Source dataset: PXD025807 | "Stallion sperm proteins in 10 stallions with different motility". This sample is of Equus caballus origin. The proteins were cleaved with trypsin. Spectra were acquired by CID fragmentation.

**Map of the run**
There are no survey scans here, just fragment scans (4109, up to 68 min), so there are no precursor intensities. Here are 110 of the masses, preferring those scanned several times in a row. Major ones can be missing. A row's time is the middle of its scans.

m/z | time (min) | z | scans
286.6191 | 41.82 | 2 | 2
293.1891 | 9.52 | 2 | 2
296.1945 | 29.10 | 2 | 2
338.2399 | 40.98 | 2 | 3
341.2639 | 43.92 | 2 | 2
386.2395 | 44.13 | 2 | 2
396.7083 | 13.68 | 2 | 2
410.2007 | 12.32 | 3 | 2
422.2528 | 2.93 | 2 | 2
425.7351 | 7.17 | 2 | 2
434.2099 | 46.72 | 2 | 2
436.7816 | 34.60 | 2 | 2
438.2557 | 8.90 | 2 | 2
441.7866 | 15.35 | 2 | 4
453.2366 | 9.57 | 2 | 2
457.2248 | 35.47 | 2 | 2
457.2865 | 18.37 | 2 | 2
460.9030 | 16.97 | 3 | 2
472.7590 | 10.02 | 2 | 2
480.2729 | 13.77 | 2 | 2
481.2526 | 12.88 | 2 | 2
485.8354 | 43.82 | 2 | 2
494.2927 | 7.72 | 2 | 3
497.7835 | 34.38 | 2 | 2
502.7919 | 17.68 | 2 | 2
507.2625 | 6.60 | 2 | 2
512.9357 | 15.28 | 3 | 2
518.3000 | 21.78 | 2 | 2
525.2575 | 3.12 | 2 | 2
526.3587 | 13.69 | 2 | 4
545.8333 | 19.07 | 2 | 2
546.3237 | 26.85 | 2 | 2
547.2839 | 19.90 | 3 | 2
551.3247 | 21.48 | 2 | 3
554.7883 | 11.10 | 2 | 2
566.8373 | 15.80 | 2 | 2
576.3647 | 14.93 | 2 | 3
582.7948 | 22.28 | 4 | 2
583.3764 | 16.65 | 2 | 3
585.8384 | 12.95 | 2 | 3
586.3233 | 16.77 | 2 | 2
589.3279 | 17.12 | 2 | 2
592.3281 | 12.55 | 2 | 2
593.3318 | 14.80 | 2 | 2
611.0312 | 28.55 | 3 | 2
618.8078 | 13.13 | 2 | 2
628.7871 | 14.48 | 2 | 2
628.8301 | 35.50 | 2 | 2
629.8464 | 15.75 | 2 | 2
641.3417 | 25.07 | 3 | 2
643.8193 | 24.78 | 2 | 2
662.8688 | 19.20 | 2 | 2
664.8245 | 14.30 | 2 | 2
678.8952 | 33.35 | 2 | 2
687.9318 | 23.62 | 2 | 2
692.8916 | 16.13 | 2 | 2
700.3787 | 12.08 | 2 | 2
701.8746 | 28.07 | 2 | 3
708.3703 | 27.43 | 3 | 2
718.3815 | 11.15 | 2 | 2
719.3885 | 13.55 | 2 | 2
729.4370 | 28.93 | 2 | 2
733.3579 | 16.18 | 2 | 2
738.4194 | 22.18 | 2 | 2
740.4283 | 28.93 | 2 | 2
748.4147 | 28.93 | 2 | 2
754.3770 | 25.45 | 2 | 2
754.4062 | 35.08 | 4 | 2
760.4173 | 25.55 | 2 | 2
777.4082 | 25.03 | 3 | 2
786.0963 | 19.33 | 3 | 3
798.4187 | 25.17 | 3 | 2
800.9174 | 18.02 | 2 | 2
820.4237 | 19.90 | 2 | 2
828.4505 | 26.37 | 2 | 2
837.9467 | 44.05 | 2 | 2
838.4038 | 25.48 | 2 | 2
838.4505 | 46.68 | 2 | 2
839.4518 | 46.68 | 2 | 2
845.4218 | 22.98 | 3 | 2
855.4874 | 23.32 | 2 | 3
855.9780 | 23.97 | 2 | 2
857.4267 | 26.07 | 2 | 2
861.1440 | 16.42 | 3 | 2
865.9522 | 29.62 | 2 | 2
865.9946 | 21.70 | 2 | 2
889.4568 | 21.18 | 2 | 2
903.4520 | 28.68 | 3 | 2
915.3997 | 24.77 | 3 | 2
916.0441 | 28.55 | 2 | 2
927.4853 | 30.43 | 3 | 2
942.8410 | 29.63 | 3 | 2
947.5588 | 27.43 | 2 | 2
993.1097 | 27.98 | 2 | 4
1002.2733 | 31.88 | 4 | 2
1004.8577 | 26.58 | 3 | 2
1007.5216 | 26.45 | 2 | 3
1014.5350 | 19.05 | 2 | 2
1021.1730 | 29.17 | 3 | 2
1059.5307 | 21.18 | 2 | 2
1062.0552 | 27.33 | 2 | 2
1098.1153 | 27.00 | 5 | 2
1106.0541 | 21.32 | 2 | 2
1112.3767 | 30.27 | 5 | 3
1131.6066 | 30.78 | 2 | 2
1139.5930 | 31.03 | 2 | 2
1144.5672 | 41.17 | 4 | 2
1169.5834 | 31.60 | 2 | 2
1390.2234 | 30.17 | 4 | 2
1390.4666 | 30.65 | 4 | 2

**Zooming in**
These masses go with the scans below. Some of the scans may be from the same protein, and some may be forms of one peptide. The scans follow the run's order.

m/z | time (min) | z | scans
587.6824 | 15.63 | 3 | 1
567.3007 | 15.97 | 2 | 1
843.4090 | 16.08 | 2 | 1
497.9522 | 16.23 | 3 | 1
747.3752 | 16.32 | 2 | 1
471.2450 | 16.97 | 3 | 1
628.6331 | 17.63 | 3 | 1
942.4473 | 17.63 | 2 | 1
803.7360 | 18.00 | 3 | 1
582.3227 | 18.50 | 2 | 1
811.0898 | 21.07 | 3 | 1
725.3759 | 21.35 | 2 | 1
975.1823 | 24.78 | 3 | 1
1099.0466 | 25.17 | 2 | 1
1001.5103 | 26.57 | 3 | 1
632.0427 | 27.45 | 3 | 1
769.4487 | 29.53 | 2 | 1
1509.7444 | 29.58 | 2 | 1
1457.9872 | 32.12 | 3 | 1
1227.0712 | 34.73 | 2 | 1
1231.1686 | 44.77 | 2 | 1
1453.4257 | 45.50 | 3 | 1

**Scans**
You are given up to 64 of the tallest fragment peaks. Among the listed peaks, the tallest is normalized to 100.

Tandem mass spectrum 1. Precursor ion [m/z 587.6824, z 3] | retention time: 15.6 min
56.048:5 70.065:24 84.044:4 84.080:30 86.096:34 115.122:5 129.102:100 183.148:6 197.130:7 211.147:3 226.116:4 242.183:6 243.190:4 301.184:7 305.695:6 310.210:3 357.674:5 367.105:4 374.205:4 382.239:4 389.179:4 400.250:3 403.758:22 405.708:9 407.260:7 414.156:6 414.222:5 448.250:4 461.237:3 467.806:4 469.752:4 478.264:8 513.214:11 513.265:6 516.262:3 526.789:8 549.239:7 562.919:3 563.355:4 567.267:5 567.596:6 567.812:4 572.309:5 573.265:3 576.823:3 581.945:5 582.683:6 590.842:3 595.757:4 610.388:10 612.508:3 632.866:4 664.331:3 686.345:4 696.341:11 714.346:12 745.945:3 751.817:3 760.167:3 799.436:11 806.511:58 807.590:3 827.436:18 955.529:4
Hits:
* LRNESNLKPVPIVGPK	0.90
Ion assignments:
| m/z | ion |
|---|---|
| 70.07 | imm(P) |
| 84.04 | imm(E-H2O) |
| 84.08 | imm(K-NH3) |
| 86.10 | imm(L/I) |
| 129.10 | y1-H2O |
| 242.18 | LK internal |
| 301.18 | y3 |
| 305.70 | y6^2 |
| 310.21 | VPI internal |
| 357.67 | b6^2 |
| 382.24 | y4-H2O |
| 400.25 | y4 |
| 403.76 | y8^2 |
| 405.71 | b7-NH3^2 |
| 407.26 | PVPI internal |
| 414.22 | b7^2 |
| 467.81 | y9^2 |
| 469.75 | b8-NH3^2 |
| 478.26 | b8^2 |
| 513.27 | b4 |
| 526.79 | b9^2 |
| 563.36 | PVPIVG internal |
| 567.81 | b10-NH3^2 |
| 610.39 | y6 |
| 696.34 | b6-H2O |
| 714.35 | b6 |
| 799.44 | b15-NH3^2 |
| 806.51 | y8 |
| 827.44 | b7 |
| 955.53 | b8 |

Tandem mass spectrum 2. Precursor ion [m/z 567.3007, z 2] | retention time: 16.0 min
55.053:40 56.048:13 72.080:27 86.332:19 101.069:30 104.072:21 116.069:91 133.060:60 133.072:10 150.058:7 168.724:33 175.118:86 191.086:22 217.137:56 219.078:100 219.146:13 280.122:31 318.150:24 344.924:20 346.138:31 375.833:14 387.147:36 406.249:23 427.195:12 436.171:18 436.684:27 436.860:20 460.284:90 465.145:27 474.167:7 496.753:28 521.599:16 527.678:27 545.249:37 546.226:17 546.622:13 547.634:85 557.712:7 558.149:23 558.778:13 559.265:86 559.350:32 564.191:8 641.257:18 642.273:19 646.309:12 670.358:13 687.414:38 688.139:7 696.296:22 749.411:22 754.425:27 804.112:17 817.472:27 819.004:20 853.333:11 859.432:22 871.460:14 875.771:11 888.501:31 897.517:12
Hits:
* SMVEQVAITR	0.99
Ion assignments:
| m/z | ion |
|---|---|
| 72.08 | imm(V) |
| 175.12 | y1 |
| 191.09 | a2 |
| 219.08 | b2 |
| 318.15 | b3 |
| 460.28 | y4 |
| 558.78 | precursor-NH3^2 |
| 559.35 | y5 |
| 687.41 | y6 |
| 897.52 | y8-H2O |

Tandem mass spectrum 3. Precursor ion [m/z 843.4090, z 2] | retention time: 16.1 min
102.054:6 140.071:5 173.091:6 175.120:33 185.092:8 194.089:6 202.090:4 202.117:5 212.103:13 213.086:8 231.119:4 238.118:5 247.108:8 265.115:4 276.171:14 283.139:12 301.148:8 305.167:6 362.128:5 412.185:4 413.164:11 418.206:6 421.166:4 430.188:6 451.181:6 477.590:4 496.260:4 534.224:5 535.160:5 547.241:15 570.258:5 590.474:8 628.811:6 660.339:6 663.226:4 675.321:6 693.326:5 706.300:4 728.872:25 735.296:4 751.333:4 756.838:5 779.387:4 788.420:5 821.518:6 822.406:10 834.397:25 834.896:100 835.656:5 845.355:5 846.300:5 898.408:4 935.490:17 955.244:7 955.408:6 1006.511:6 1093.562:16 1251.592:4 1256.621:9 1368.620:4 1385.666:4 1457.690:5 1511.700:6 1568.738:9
Hits:
* QTAEYSAFKLENER	0.99
Ion assignments:
| m/z | ion |
|---|---|
| 102.05 | imm(E) |
| 173.09 | TA internal |
| 175.12 | y1 |
| 202.12 | a2 |
| 212.10 | b2-H2O |
| 213.09 | b2-NH3 |
| 276.17 | FK internal |
| 283.14 | b3-H2O |
| 301.15 | b3 |
| 412.19 | b4-H2O |
| 413.16 | b4-NH3 |
| 418.21 | y3 |
| 430.19 | b4 |
| 451.18 | AEYS internal |
| 547.24 | y4 |
| 628.81 | y10^2 |
| 660.34 | y5 |
| 693.33 | y11^2 |
| 751.33 | b7 |
| 779.39 | y13^2 |
| 788.42 | y6 |
| 834.40 | precursor-H2O^2 |
| 834.90 | precursor-NH3^2 |
| 898.41 | b8 |
| 935.49 | y7 |
| 1093.56 | y9 |
| 1251.59 | b11-NH3 |
| 1256.62 | y10 |
| 1368.62 | y11-NH3 |
| 1385.67 | y11 |
| 1511.70 | b13 |

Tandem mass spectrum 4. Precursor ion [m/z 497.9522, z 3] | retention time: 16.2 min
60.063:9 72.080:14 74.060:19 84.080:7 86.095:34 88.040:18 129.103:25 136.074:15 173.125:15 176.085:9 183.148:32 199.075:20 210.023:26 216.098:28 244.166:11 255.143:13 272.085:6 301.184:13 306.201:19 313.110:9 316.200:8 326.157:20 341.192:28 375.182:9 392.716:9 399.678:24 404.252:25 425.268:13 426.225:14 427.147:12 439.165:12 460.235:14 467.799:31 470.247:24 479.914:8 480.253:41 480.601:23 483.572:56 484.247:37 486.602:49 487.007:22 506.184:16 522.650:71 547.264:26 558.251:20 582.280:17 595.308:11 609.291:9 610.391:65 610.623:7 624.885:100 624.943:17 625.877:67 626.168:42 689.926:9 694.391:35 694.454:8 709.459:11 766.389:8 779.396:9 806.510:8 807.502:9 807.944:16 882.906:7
Against scan 1, the neutral mass is about 269.19 Da lighter. Recurring here: that scan's y3, y6 and y8. Shifted by that mass: scan 1's b7 to 558.25 (b5 here).
Hits:
* NESNLKPVPIVGPK	0.99
Ion assignments:
| m/z | ion |
|---|---|
| 72.08 | imm(V) |
| 74.06 | y1^2 |
| 84.08 | imm(K-NH3) |
| 86.10 | imm(L/I) |
| 129.10 | y1-H2O |
| 216.10 | a2 |
| 244.17 | y2 |
| 301.18 | y3 |
| 313.11 | b3-H2O |
| 558.25 | b5 |
| 610.39 | y6 |
| 624.89 | y12^2 |
| 709.46 | y7 |
| 806.51 | y8 |

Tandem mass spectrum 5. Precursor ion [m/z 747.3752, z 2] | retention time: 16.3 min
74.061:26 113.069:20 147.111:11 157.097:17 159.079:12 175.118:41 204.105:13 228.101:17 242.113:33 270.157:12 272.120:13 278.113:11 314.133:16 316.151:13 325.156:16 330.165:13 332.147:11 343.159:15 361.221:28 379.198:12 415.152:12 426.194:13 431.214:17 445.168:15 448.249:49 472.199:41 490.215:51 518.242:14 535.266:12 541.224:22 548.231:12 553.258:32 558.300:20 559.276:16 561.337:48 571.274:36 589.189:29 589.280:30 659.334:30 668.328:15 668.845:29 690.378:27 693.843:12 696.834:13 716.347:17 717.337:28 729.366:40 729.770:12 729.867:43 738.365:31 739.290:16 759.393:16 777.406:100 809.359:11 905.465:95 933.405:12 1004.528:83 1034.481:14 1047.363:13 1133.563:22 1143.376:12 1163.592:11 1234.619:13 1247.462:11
Hits:
* ASTTEVQSELSSVR	0.99
Ion assignments:
| m/z | ion |
|---|---|
| 159.08 | b2 |
| 175.12 | y1 |
| 242.11 | b3-H2O |
| 330.17 | TEV internal |
| 343.16 | b4-H2O |
| 361.22 | y3 |
| 431.21 | TTEV internal |
| 448.25 | y4 |
| 472.20 | b5-H2O |
| 490.22 | b5 |
| 561.34 | y5 |
| 571.27 | b6-H2O |
| 589.28 | b6 |
| 659.33 | y12-H2O^2 |
| 668.33 | y12^2 |
| 690.38 | y6 |
| 717.34 | b7 |
| 738.37 | precursor-H2O^2 |
| 759.39 | y7-H2O |
| 777.41 | y7 |
| 905.47 | y8 |
| 933.41 | b9 |
| 1004.53 | y9 |
| 1133.56 | y10 |
| 1234.62 | y11 |

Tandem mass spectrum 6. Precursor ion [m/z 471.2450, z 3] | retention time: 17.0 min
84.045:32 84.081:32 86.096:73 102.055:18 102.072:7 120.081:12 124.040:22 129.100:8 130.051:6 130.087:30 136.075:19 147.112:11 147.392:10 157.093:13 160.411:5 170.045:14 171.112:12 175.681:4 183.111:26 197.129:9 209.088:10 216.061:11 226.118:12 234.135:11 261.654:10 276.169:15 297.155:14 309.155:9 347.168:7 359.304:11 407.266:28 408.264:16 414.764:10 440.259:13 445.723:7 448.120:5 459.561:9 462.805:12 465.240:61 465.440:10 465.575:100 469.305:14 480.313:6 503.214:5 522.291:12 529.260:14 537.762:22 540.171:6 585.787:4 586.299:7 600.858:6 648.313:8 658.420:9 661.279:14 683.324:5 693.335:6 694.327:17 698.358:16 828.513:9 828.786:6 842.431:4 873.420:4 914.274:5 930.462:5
Hits:
* QLNKGGEYDIFK	0.90
Ion assignments:
| m/z | ion |
|---|---|
| 84.05 | imm(E-H2O) |
| 84.08 | imm(K-NH3) |
| 86.10 | imm(L/I) |
| 102.06 | imm(E) |
| 120.08 | imm(F) |
| 130.09 | y1-NH3 |
| 136.08 | imm(Y) |
| 147.11 | y1 |
| 234.14 | b4-NH3^2 |
| 261.65 | y4^2 |
| 276.17 | y2-H2O |
| 407.27 | y3 |
| 445.72 | b8^2 |
| 465.24 | precursor-H2O^3 |
| 465.58 | precursor-NH3^3 |
| 522.29 | y4 |
| 585.79 | y10^2 |
| 873.42 | b8-NH3 |

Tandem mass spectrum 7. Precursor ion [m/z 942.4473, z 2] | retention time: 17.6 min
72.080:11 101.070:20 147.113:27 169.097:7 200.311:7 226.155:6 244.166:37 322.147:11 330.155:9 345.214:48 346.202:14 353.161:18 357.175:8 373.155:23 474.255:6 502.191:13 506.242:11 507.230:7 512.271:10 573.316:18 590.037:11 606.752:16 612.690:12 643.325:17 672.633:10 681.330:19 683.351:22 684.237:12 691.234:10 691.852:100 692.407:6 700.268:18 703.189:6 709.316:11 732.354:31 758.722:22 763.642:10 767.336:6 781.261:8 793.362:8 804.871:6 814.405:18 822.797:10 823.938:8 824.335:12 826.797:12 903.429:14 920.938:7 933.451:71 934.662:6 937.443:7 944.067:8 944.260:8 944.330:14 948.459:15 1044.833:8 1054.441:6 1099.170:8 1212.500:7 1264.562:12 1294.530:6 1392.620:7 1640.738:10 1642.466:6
Hits:
* WAEDPHSQGGFVVETPK	0.99
Ion assignments:
| m/z | ion |
|---|---|
| 72.08 | imm(V) |
| 101.07 | imm(Q) |
| 147.11 | y1 |
| 226.16 | y2-H2O |
| 244.17 | y2 |
| 322.15 | PHS internal |
| 345.21 | y3 |
| 474.26 | y4 |
| 502.19 | b4 |
| 507.23 | PHSQG internal |
| 573.32 | y5 |
| 606.75 | b11^2 |
| 643.33 | y12^2 |
| 683.35 | y13-NH3^2 |
| 691.85 | y13^2 |
| 804.87 | y15-H2O^2 |
| 933.45 | precursor-H2O^2 |
| 1212.50 | b11 |
| 1294.53 | b12-NH3 |
| 1392.62 | b13-H2O |
| 1640.74 | b15 |

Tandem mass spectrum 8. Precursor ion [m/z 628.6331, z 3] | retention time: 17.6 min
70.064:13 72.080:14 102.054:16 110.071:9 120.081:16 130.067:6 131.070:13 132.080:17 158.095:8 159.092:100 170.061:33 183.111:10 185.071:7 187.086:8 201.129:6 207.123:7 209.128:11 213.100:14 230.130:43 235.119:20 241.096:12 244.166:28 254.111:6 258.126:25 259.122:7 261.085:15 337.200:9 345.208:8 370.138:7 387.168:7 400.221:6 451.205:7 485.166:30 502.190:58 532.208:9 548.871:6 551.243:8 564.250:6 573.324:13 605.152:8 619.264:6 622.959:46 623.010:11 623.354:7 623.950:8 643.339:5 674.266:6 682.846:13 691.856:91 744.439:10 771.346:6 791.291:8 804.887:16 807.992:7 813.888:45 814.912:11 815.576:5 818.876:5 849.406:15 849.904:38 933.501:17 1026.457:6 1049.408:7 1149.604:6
Same neutral mass as scan 7, in a different charge state and at about the same time. The peaks in common include that scan's b4, y2, y3, y5, y12^2 and y13^2.
Hits:
* WAEDPHSQGGFVVETPK	0.99
Ion assignments:
| m/z | ion |
|---|---|
| 70.06 | imm(P) |
| 72.08 | imm(V) |
| 102.05 | imm(E) |
| 110.07 | imm(H) |
| 120.08 | imm(F) |
| 159.09 | imm(W) |
| 207.12 | PH-CO internal |
| 230.13 | a2 |
| 235.12 | PH internal |
| 244.17 | y2 |
| 258.13 | b2 |
| 345.21 | y3 |
| 387.17 | b3 |
| 502.19 | b4 |
| 564.25 | PHSQGG internal |
| 573.32 | y5 |
| 622.96 | precursor-NH3^3 |
| 643.34 | y12^2 |
| 682.85 | y13-H2O^2 |
| 691.86 | y13^2 |
| 804.89 | y15-H2O^2 |
| 813.89 | y15^2 |
| 849.41 | y16^2 |
| 933.50 | y9 |

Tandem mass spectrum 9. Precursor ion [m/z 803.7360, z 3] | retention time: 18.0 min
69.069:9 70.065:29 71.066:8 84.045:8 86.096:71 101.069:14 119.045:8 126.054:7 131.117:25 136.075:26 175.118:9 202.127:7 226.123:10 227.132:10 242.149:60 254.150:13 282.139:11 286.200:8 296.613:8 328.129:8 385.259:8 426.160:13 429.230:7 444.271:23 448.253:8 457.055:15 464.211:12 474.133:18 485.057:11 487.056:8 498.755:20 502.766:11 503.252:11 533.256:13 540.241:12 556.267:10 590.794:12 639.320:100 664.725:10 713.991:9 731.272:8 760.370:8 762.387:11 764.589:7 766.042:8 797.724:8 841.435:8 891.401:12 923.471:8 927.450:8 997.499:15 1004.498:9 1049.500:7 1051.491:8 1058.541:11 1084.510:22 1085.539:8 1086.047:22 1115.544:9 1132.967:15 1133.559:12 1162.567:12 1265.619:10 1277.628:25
Hits:
* IQGQELTAYQPPSPPAQSGFHR	0.90
Ion assignments:
| m/z | ion |
|---|---|
| 70.07 | imm(P) |
| 84.05 | imm(E-H2O) |
| 86.10 | imm(L/I) |
| 101.07 | imm(Q) |
| 136.08 | imm(Y) |
| 175.12 | y1 |
| 242.15 | b2 |
| 282.14 | b3-NH3 |
| 464.21 | TAYQ internal |
| 498.76 | y9^2 |
| 533.26 | y10-H2O^2 |
| 556.27 | b5 |
| 590.79 | y11^2 |
| 639.32 | y12^2 |
| 797.72 | precursor-H2O^3 |
| 841.44 | b8 |
| 927.45 | y17^2 |
| 1004.50 | b9 |
| 1084.51 | y20^2 |
| 1115.54 | b10-NH3 |
| 1162.57 | y11-H2O |
| 1277.63 | y12 |

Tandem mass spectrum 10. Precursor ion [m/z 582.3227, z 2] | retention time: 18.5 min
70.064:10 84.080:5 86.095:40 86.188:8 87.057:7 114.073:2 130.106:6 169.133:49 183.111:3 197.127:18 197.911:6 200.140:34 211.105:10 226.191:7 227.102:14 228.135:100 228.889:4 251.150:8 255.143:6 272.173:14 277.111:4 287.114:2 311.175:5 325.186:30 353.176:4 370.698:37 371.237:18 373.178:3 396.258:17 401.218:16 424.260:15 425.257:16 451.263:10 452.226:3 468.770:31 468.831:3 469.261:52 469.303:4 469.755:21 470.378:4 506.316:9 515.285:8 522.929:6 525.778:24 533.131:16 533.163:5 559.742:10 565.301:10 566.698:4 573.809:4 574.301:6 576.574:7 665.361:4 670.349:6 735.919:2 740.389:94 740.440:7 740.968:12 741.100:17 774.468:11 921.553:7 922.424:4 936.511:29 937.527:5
Hits:
* INPVPELEPR	0.98
Ion assignments:
| m/z | ion |
|---|---|
| 70.06 | imm(P) |
| 86.10 | imm(L/I) |
| 87.06 | imm(N) |
| 169.13 | PV-CO internal |
| 197.13 | PV internal |
| 200.14 | a2 |
| 211.11 | b2-NH3 |
| 227.10 | PE internal |
| 228.14 | b2 |
| 255.14 | y2-NH3 |
| 272.17 | y2 |
| 325.19 | b3 |
| 370.70 | y6^2 |
| 396.26 | a4 |
| 401.22 | y3 |
| 424.26 | b4 |
| 468.77 | y8^2 |
| 525.78 | y9^2 |
| 573.81 | precursor-NH3^2 |
| 740.39 | y6 |
| 936.51 | y8 |

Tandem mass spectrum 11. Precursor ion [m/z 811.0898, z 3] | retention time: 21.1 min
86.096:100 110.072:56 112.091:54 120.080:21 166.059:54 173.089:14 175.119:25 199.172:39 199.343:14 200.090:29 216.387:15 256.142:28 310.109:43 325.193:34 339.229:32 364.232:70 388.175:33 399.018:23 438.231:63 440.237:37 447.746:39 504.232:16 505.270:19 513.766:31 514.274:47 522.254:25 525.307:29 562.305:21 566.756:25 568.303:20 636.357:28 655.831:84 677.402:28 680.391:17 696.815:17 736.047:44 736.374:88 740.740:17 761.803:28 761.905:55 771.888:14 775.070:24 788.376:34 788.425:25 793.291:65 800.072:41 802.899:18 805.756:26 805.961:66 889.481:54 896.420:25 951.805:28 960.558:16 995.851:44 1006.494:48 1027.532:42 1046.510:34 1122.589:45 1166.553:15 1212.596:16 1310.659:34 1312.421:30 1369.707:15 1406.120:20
Hits:
* LLHGMKDDIVPWHTSLQVADR	0.90
Ion assignments:
| m/z | ion |
|---|---|
| 86.10 | imm(L/I) |
| 110.07 | imm(H) |
| 175.12 | y1 |
| 364.23 | b3 |
| 513.77 | y9^2 |
| 680.39 | b6 |
| 771.89 | b13^2 |
| 788.43 | y7 |
| 889.48 | y8 |
| 1006.49 | b9-NH3 |
| 1027.53 | b18-NH3^2 |
| 1122.59 | b10 |
| 1212.60 | y10 |

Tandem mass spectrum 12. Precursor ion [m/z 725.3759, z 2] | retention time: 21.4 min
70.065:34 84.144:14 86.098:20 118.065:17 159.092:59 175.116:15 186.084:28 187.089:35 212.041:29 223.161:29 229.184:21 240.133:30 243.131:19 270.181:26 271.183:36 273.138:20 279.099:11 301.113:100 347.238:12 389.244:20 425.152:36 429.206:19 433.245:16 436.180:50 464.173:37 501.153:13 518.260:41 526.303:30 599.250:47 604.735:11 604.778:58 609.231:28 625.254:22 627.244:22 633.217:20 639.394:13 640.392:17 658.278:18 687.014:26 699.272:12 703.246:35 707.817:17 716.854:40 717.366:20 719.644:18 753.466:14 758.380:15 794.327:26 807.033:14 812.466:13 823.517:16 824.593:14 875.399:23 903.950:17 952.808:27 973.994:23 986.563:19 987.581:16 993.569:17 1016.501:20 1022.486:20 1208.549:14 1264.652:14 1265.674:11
Hits:
* GQDYYALLHITR	0.99
Ion assignments:
| m/z | ion |
|---|---|
| 86.10 | imm(L/I) |
| 175.12 | y1 |
| 186.08 | b2 |
| 301.11 | b3 |
| 389.24 | y3 |
| 436.18 | a4 |
| 464.17 | b4 |
| 526.30 | y4 |
| 609.23 | b5-H2O |
| 627.24 | b5 |
| 639.39 | y5 |
| 716.85 | precursor-NH3^2 |
| 794.33 | b7-NH3 |
| 823.52 | y7 |
| 986.56 | y8 |
| 1264.65 | y10 |

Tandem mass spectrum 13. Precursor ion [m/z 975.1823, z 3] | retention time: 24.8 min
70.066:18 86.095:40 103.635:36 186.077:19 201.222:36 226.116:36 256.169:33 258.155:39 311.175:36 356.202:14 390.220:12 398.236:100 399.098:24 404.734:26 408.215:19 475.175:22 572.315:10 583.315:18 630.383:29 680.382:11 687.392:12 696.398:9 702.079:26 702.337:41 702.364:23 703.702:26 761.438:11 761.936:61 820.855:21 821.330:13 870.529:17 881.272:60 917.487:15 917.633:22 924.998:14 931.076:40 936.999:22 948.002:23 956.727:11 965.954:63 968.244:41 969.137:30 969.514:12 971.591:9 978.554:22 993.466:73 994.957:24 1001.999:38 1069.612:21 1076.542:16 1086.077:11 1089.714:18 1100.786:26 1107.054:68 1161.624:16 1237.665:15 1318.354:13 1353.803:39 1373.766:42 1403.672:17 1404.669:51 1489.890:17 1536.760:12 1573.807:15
Hits:
* RTEPVKPIPQLNFPTEPLDC(+57.02)LTTTR	0.90
Ion assignments:
| m/z | ion |
|---|---|
| 70.07 | imm(P) |
| 86.10 | imm(L/I) |
| 258.16 | b2 |
| 356.20 | b6^2 |
| 404.73 | b7^2 |
| 583.32 | b5 |
| 630.38 | b11^2 |
| 687.39 | b12^2 |
| 702.34 | y12^2 |
| 969.51 | precursor-NH3^3 |
| 993.47 | y17-NH3^2 |
| 1002.00 | y17^2 |
| 1076.54 | y9 |
| 1107.05 | y19^2 |
| 1373.77 | b12 |
| 1403.67 | y12 |

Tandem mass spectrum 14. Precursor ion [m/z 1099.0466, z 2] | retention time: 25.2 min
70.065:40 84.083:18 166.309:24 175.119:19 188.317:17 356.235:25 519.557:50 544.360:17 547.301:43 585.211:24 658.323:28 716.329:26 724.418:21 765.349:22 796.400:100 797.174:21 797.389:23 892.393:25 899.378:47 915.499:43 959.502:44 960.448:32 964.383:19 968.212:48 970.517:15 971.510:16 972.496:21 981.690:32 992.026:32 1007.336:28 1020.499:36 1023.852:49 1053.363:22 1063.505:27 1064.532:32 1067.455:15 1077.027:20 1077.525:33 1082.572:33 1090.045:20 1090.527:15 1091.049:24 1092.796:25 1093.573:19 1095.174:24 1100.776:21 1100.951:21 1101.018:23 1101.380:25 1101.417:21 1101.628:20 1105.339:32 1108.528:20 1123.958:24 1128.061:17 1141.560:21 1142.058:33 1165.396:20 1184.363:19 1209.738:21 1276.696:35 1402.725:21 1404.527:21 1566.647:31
Hits:
* IFTYRDPNTGWIGELGAMR	0.60
* other	0.40
Ion assignments:
| m/z | ion |
|---|---|
| 70.07 | imm(P) |
| 175.12 | y1 |
| 547.30 | y5 |
| 658.32 | y6-H2O |
| 716.33 | y7-NH3 |
| 796.40 | b6 |
| 960.45 | y17-NH3^2 |
| 1090.05 | precursor-H2O^2 |
| 1090.53 | precursor-NH3^2 |
| 1108.53 | b9 |

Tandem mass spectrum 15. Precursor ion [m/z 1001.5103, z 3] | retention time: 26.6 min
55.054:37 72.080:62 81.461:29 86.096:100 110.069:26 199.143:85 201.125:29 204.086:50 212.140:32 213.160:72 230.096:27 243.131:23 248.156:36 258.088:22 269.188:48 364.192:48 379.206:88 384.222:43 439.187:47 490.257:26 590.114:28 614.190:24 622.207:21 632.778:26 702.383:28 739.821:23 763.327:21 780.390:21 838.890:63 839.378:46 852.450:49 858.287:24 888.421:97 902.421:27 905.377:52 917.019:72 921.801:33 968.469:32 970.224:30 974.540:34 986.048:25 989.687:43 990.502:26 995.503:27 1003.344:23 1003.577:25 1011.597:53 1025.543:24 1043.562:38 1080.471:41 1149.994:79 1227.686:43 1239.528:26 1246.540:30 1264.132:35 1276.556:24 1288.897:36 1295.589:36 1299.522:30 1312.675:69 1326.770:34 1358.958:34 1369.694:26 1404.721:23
Hits:
* LQHPQTFYC(+57.02)TSDVVVIADILGPGKDTK	0.90
Ion assignments:
| m/z | ion |
|---|---|
| 72.08 | imm(V) |
| 86.10 | imm(L/I) |
| 110.07 | imm(H) |
| 248.16 | y2 |
| 379.21 | b3 |
| 702.38 | y7 |
| 739.82 | b12^2 |
| 838.89 | b14^2 |
| 852.45 | b7 |
| 888.42 | b15^2 |
| 995.50 | precursor-H2O^3 |
| 1025.54 | y10-H2O |
| 1043.56 | y10 |
| 1227.69 | y12 |
| 1264.13 | y23^2 |
| 1276.56 | b10 |
| 1312.68 | y24^2 |
| 1326.77 | y13 |
| 1369.69 | b25-NH3^2 |

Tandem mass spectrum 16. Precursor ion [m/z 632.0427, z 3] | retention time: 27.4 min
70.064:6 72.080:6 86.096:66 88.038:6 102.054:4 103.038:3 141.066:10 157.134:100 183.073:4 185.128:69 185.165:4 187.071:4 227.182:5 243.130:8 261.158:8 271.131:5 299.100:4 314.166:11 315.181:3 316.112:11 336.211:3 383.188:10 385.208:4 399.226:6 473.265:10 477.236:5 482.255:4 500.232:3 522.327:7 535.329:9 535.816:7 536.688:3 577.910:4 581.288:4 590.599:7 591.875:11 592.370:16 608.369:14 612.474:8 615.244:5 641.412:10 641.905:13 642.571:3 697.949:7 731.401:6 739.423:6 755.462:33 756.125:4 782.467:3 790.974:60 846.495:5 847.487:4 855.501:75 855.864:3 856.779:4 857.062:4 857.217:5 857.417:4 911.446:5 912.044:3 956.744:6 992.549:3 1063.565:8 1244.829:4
Hits:
* ALEADLVLLTVSGPALRR	0.99
Ion assignments:
| m/z | ion |
|---|---|
| 70.06 | imm(P) |
| 72.08 | imm(V) |
| 86.10 | imm(L/I) |
| 102.05 | imm(E) |
| 157.13 | a2 |
| 185.13 | b2 |
| 187.07 | AD internal |
| 314.17 | b3 |
| 316.11 | EAD internal |
| 385.21 | b4 |
| 399.23 | ADLV internal |
| 500.23 | b5 |
| 535.33 | y10^2 |
| 591.88 | y11^2 |
| 641.41 | y12^2 |
| 697.95 | y13^2 |
| 739.42 | y7-NH3 |
| 755.46 | y14^2 |
| 782.47 | y15-NH3^2 |
| 790.97 | y15^2 |
| 846.50 | y16-H2O^2 |
| 855.50 | y8 |
| 912.04 | y17^2 |

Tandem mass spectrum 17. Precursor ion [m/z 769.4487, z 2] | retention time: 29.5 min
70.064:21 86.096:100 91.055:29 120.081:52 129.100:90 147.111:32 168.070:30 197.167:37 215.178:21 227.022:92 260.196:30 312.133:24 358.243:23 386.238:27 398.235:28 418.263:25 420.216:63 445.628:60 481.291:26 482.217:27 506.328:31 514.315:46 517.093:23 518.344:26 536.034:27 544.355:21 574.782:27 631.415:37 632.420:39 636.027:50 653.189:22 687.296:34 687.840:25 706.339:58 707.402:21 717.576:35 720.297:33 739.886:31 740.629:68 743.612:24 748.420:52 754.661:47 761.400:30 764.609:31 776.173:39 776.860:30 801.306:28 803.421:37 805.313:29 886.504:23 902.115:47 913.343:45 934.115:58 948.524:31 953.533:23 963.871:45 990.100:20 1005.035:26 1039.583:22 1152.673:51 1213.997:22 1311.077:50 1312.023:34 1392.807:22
Hits:
* KSGLIALSDFFVLK	0.90
Ion assignments:
| m/z | ion |
|---|---|
| 86.10 | imm(L/I) |
| 120.08 | imm(F) |
| 129.10 | y1-H2O |
| 147.11 | y1 |
| 260.20 | y2 |
| 358.24 | a4 |
| 386.24 | b4 |
| 506.33 | y4 |
| 1039.58 | y9 |
| 1152.67 | y10 |

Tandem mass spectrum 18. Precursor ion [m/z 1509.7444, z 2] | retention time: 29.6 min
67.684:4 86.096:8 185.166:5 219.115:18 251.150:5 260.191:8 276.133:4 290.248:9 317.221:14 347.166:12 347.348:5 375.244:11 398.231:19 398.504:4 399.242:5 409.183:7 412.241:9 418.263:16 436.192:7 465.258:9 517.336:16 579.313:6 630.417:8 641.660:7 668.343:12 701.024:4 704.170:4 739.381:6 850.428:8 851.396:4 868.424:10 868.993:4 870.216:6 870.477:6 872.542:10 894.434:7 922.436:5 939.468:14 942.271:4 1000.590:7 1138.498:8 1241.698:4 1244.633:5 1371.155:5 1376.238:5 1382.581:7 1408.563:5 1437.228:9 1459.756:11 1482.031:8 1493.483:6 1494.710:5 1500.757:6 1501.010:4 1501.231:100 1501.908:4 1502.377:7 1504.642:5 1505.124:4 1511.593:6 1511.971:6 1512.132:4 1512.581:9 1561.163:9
Hits:
* QFAAIHAEAPEFMEMSVEQEILVTGIK	0.99
Ion assignments:
| m/z | ion |
|---|---|
| 86.10 | imm(L/I) |
| 251.15 | IH internal |
| 276.13 | b2 |
| 317.22 | y3 |
| 347.17 | b3 |
| 409.18 | HAEA internal |
| 418.26 | y4 |
| 517.34 | y5 |
| 630.42 | y6 |
| 668.34 | b6 |
| 739.38 | b7 |
| 850.43 | b8-H2O |
| 851.40 | b8-NH3 |
| 868.42 | b8 |
| 872.54 | y8 |
| 922.44 | b9-NH3 |
| 939.47 | b9 |
| 1000.59 | y9 |
| 1138.50 | b20^2 |
| 1244.63 | y22^2 |
| 1371.16 | b25-H2O^2 |
| 1437.23 | y26-NH3^2 |
| 1500.76 | precursor-H2O^2 |
| 1501.23 | precursor-NH3^2 |

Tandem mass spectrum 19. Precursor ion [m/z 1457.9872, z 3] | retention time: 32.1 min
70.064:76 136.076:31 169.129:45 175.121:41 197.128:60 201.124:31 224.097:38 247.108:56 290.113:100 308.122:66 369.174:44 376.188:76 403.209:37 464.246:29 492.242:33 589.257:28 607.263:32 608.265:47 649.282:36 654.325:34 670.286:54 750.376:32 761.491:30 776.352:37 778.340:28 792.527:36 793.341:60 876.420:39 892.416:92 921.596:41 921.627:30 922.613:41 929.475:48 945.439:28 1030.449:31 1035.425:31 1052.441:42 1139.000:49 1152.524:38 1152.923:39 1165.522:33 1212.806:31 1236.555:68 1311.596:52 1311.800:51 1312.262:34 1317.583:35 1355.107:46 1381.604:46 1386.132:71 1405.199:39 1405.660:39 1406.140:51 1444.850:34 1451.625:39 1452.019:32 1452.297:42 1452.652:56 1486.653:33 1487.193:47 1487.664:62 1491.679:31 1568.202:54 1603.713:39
Hits:
* GYSLADWVC(+57.02)LAYYTSGFNTAAVDHEADGSTNNGIFQVNSR via the M+1 peak	0.45
* GYSLADWVC(+57.02)LAYYTSGFNTAAVDHEADGSTNN(+0.98)GIFQVNSR	0.30
* GYSLADWVC(+57.02)LAYYTSGFNTAAVDHEADGSTN(+0.98)NGIFQVNSR	0.05
* other	0.20
Ion assignments, taking the likeliest candidate:
| m/z | ion |
|---|---|
| 136.08 | imm(Y) |
| 175.12 | y1 |
| 290.11 | b3-H2O |
| 308.12 | b3 |
| 376.19 | y3 |
| 464.25 | a5 |
| 492.24 | b5 |
| 589.26 | b6-H2O |
| 607.26 | b6 |
| 608.27 | b6+i |
| 750.38 | y6 |
| 793.34 | b7 |
| 892.42 | b8 |
| 1030.45 | y19^2 |
| 1052.44 | b9 |
| 1165.52 | b10 |
| 1236.56 | b11 |
| 1381.60 | b12-H2O |
| 1451.63 | precursor-H2O^3 |
| 1486.65 | y28^2 |
| 1491.68 | y14-NH3 |
| 1568.20 | y29^2 |
| 1603.71 | y30^2 |

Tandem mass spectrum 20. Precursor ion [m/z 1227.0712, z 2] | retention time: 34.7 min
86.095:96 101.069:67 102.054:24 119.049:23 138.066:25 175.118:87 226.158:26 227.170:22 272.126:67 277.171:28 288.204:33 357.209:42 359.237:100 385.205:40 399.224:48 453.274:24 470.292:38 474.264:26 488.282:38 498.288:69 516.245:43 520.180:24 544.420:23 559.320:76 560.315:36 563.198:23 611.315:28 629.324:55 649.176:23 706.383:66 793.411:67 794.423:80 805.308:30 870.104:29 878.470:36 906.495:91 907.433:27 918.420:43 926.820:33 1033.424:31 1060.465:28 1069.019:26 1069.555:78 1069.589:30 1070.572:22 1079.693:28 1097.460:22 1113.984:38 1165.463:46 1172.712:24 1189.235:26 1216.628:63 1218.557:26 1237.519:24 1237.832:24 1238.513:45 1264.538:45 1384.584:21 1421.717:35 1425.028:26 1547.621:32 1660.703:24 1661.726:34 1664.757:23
Hits:
* LLGDVMC(+57.02)EDGFFYLSFAEALR	0.99
Ion assignments:
| m/z | ion |
|---|---|
| 86.10 | imm(L/I) |
| 102.05 | imm(E) |
| 175.12 | y1 |
| 227.17 | b2 |
| 288.20 | y2 |
| 359.24 | y3 |
| 385.21 | LGDV internal |
| 399.22 | b4 |
| 470.29 | a5 |
| 488.28 | y4 |
| 498.29 | b5 |
| 559.32 | y5 |
| 611.32 | b6-H2O |
| 629.32 | b6 |
| 706.38 | y6 |
| 793.41 | y7 |
| 906.50 | y8 |
| 918.42 | b8 |
| 1033.42 | b9 |
| 1069.56 | y9 |
| 1113.98 | y19^2 |
| 1216.63 | y10 |
| 1218.56 | precursor-NH3^2 |
| 1237.52 | b11 |
| 1384.58 | b12 |
| 1547.62 | b13 |
| 1660.70 | b14 |
| 1664.76 | y14 |

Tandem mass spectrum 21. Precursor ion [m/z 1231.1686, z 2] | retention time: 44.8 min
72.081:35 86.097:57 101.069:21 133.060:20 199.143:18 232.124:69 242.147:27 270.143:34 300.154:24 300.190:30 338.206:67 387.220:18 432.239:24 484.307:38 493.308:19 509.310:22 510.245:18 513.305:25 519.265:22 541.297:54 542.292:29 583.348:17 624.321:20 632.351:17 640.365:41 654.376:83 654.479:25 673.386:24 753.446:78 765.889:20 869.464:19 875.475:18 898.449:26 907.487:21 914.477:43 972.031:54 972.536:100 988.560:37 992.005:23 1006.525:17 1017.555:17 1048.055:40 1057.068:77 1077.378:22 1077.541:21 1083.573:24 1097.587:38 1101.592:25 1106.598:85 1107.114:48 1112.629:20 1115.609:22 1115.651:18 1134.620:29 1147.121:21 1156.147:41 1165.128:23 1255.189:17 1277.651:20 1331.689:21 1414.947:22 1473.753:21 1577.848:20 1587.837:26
Hits:
* ADIQLLVYTIDDLIDKLSTVVN	0.99
Ion assignments:
| m/z | ion |
|---|---|
| 72.08 | imm(V) |
| 86.10 | imm(L/I) |
| 101.07 | imm(Q) |
| 133.06 | y1 |
| 199.14 | VV internal |
| 232.12 | y2 |
| 242.15 | IQ internal |
| 300.15 | b3 |
| 300.19 | TVV internal |
| 387.22 | STVV internal |
| 432.24 | y4 |
| 519.27 | y5 |
| 541.30 | b5 |
| 632.35 | y6 |
| 654.38 | b6 |
| 753.45 | b7 |
| 875.48 | y8 |
| 972.03 | b17^2 |
| 972.54 | b17^2+i |
| 988.56 | y9 |
| 1006.53 | b18-H2O^2 |
| 1017.56 | b9 |
| 1057.07 | b19-H2O^2 |
| 1106.60 | b20-H2O^2 |
| 1107.11 | b20-NH3^2 |
| 1112.63 | b10-H2O |
| 1115.61 | b20^2 |
| 1156.15 | b21-H2O^2 |
| 1165.13 | b21^2 |
| 1331.69 | y12 |
| 1473.75 | b13 |

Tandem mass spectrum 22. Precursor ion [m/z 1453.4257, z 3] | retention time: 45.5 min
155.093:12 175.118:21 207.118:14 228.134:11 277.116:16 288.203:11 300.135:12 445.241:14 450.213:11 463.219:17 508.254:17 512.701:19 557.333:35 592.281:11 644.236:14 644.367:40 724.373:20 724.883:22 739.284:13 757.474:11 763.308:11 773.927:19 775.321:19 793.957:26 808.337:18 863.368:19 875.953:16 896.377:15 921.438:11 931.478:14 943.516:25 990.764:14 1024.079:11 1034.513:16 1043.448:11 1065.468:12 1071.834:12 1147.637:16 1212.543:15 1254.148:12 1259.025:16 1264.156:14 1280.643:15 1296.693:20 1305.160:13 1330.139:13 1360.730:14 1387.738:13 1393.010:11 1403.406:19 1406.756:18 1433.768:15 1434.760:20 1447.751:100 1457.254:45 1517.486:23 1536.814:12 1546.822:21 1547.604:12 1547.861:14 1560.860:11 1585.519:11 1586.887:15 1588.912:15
Hits:
* LAESFEMLILGRLIIGLFC(+57.02)GLC(+57.02)TGFVPMYIGEISPTALR	0.90
Ion assignments:
| m/z | ion |
|---|---|
| 175.12 | y1 |
| 288.20 | y2 |
| 463.22 | YIGE internal |
| 557.33 | y5 |
| 644.37 | y6 |
| 724.37 | y13^2 |
| 773.93 | y14^2 |
| 793.96 | b14^2 |
| 808.34 | b7 |
| 875.95 | y16^2 |
| 921.44 | b8 |
| 943.52 | y9 |
| 1034.51 | b9 |
| 1254.15 | b22^2 |
| 1330.14 | y24^2 |
| 1360.73 | b12 |
| 1406.76 | b25^2 |
| 1447.75 | y13 |
| 1546.82 | y14 |
| 1586.89 | b14 |

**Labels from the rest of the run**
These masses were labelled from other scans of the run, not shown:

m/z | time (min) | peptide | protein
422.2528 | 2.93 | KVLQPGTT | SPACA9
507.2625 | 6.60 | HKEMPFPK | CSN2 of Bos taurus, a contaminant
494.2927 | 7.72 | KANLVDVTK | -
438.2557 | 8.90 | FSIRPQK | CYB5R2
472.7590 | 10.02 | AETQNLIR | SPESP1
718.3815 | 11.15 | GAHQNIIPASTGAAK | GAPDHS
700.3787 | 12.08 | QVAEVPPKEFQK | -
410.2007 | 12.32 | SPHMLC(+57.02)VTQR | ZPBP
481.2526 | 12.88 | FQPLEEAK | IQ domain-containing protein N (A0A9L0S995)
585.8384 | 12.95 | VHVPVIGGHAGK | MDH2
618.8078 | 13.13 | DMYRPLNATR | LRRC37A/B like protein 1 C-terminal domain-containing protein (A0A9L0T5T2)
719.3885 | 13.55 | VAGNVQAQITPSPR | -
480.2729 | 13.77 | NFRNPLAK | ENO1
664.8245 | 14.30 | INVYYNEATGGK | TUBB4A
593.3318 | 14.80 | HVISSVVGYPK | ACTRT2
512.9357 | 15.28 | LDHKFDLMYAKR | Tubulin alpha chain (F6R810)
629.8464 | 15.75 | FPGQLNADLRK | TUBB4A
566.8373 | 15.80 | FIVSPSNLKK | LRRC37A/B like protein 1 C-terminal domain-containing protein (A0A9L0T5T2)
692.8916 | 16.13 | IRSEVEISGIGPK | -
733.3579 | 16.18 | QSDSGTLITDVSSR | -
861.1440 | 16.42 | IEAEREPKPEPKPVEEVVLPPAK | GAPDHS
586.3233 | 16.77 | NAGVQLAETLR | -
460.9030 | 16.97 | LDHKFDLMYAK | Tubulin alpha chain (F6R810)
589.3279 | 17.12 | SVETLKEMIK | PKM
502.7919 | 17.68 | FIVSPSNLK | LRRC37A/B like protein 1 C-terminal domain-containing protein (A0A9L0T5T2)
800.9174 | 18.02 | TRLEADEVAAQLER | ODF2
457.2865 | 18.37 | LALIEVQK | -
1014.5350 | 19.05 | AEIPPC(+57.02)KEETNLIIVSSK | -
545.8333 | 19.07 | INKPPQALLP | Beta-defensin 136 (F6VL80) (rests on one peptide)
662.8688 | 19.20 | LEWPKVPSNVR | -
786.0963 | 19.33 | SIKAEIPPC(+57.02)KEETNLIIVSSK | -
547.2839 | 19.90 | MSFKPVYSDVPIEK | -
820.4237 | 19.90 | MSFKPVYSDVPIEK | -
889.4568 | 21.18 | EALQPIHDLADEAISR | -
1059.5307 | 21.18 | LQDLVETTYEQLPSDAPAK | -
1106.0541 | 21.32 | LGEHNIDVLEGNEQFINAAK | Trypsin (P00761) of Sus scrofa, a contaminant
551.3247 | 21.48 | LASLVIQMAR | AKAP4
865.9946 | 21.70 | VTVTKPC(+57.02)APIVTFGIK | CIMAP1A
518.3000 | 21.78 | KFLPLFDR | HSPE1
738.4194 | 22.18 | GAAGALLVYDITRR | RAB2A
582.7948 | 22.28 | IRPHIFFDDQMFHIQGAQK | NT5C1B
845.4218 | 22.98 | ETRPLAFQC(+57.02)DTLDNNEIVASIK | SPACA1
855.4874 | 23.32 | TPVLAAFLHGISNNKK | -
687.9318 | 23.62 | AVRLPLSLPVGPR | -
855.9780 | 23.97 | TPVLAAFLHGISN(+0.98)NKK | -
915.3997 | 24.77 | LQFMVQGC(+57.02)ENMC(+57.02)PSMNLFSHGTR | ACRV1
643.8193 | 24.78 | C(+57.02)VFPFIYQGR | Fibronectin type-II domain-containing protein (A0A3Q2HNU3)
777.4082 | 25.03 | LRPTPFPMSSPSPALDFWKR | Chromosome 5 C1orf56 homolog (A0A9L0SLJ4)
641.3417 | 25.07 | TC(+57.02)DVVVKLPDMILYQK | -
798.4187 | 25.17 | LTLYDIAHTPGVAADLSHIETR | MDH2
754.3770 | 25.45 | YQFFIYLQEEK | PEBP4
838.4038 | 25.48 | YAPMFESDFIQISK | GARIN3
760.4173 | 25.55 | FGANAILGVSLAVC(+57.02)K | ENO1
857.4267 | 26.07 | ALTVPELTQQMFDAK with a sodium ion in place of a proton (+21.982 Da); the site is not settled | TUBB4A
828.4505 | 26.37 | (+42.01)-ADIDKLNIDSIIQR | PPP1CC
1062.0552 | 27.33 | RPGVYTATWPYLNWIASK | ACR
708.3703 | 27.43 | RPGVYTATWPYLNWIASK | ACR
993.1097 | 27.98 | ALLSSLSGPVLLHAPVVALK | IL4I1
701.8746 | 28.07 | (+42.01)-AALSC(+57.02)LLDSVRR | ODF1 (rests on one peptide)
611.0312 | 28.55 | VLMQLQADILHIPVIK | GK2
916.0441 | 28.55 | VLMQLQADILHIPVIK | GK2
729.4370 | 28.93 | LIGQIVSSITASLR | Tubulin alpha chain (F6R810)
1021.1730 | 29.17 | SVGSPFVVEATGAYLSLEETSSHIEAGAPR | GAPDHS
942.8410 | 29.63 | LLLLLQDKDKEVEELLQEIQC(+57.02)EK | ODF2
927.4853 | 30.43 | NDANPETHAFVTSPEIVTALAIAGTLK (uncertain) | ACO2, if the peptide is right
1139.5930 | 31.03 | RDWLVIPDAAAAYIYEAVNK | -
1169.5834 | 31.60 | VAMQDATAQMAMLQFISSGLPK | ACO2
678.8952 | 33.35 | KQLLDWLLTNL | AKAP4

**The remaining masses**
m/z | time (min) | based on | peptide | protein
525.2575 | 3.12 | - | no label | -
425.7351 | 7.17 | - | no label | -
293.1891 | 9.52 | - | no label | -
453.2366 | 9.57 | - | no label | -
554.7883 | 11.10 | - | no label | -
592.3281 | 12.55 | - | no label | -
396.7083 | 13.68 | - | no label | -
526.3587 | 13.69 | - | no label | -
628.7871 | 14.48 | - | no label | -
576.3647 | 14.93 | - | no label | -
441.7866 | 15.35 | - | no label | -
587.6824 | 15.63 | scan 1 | LRNESNLKPVPIVGPK | SCCPDH
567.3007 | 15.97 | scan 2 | SMVEQVAITR | OGDH
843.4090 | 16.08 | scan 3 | QTAEYSAFKLENER | ODF2
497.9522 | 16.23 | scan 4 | NESNLKPVPIVGPK | SCCPDH
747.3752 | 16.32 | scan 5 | ASTTEVQSELSSVR | SPACA1
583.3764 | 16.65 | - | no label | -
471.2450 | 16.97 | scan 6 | QLNKGGEYDIFK | GARIN3
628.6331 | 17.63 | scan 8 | WAEDPHSQGGFVVETPK | IL4I1
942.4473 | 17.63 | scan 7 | WAEDPHSQGGFVVETPK | IL4I1
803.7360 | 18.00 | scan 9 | IQGQELTAYQPPSPPAQSGFHR | PEBP4
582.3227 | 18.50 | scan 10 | INPVPELEPR | EFHC2
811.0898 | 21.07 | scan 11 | LLHGMKDDIVPWHTSLQVADR | ABHD10
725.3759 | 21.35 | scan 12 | GQDYYALLHITR | DNAJB13
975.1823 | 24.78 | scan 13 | RTEPVKPIPQLNFPTEPLDC(+57.02)LTTTR | SAXO1
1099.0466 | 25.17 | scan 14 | IFTYRDPNTGWIGELGAMR (uncertain) | IL4I1, if the peptide is right
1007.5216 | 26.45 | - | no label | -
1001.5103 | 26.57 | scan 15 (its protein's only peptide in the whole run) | LQHPQTFYC(+57.02)TSDVVVIADILGPGKDTK | NTR domain-containing protein (A0A3Q2H1I2) (rests on one peptide)
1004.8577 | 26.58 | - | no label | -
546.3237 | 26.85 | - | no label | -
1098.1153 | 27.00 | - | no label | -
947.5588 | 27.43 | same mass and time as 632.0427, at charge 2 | ALEADLVLLTVSGPALRR | IL4I1
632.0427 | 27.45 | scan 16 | ALEADLVLLTVSGPALRR | IL4I1
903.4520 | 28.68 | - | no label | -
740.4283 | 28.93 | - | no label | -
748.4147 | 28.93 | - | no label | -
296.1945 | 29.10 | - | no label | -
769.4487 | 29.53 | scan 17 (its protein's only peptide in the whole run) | KSGLIALSDFFVLK | ROPN1L (rests on one peptide)
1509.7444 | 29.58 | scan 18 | QFAAIHAEAPEFMEMSVEQEILVTGIK | ATP5F1B
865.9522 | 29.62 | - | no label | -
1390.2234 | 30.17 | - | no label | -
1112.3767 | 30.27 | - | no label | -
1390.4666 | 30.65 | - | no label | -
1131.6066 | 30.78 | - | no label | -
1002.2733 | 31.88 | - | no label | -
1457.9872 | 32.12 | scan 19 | GYSLADWVC(+57.02)LAYYTSGFNTAAVDHEADGSTNNGIFQVNSR via the M+1 peak (modification uncertain) | SPACA3
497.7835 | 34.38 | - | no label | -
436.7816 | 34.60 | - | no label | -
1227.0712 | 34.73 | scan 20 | LLGDVMC(+57.02)EDGFFYLSFAEALR | IL4I1
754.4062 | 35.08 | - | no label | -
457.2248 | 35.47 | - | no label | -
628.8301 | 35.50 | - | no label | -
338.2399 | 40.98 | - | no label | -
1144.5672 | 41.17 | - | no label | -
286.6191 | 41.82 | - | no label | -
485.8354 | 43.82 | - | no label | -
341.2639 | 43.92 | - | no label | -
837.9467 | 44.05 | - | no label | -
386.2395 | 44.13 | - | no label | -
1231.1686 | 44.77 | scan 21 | ADIQLLVYTIDDLIDKLSTVVN | ABHD10
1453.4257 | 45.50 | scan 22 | LAESFEMLILGRLIIGLFC(+57.02)GLC(+57.02)TGFVPMYIGEISPTALR | SLC2A3
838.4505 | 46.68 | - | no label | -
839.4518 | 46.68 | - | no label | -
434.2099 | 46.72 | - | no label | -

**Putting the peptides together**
- Scans 1 and 4: 2 peptides of Saccharopine dehydrogenase-like oxidoreductase (SCCPDH, F6VHF2). These scans cover residues 348-363 of its 564 residues.
- Scans 7, 8, 16 and 20: 3 peptides of L-amino-acid oxidase (IL4I1, A0A5F5PJ15). These scans cover residues 250-270, 334-351 and 466-482 of its 581 residues. Scan 14 may belong here too.
- Scans 11 and 21: 2 peptides of Palmitoyl-protein thioesterase ABHD10, mitochondrial (ABHD10, F6ZNA7). These scans cover residues 243-263 and 285-306 of its 306 residues.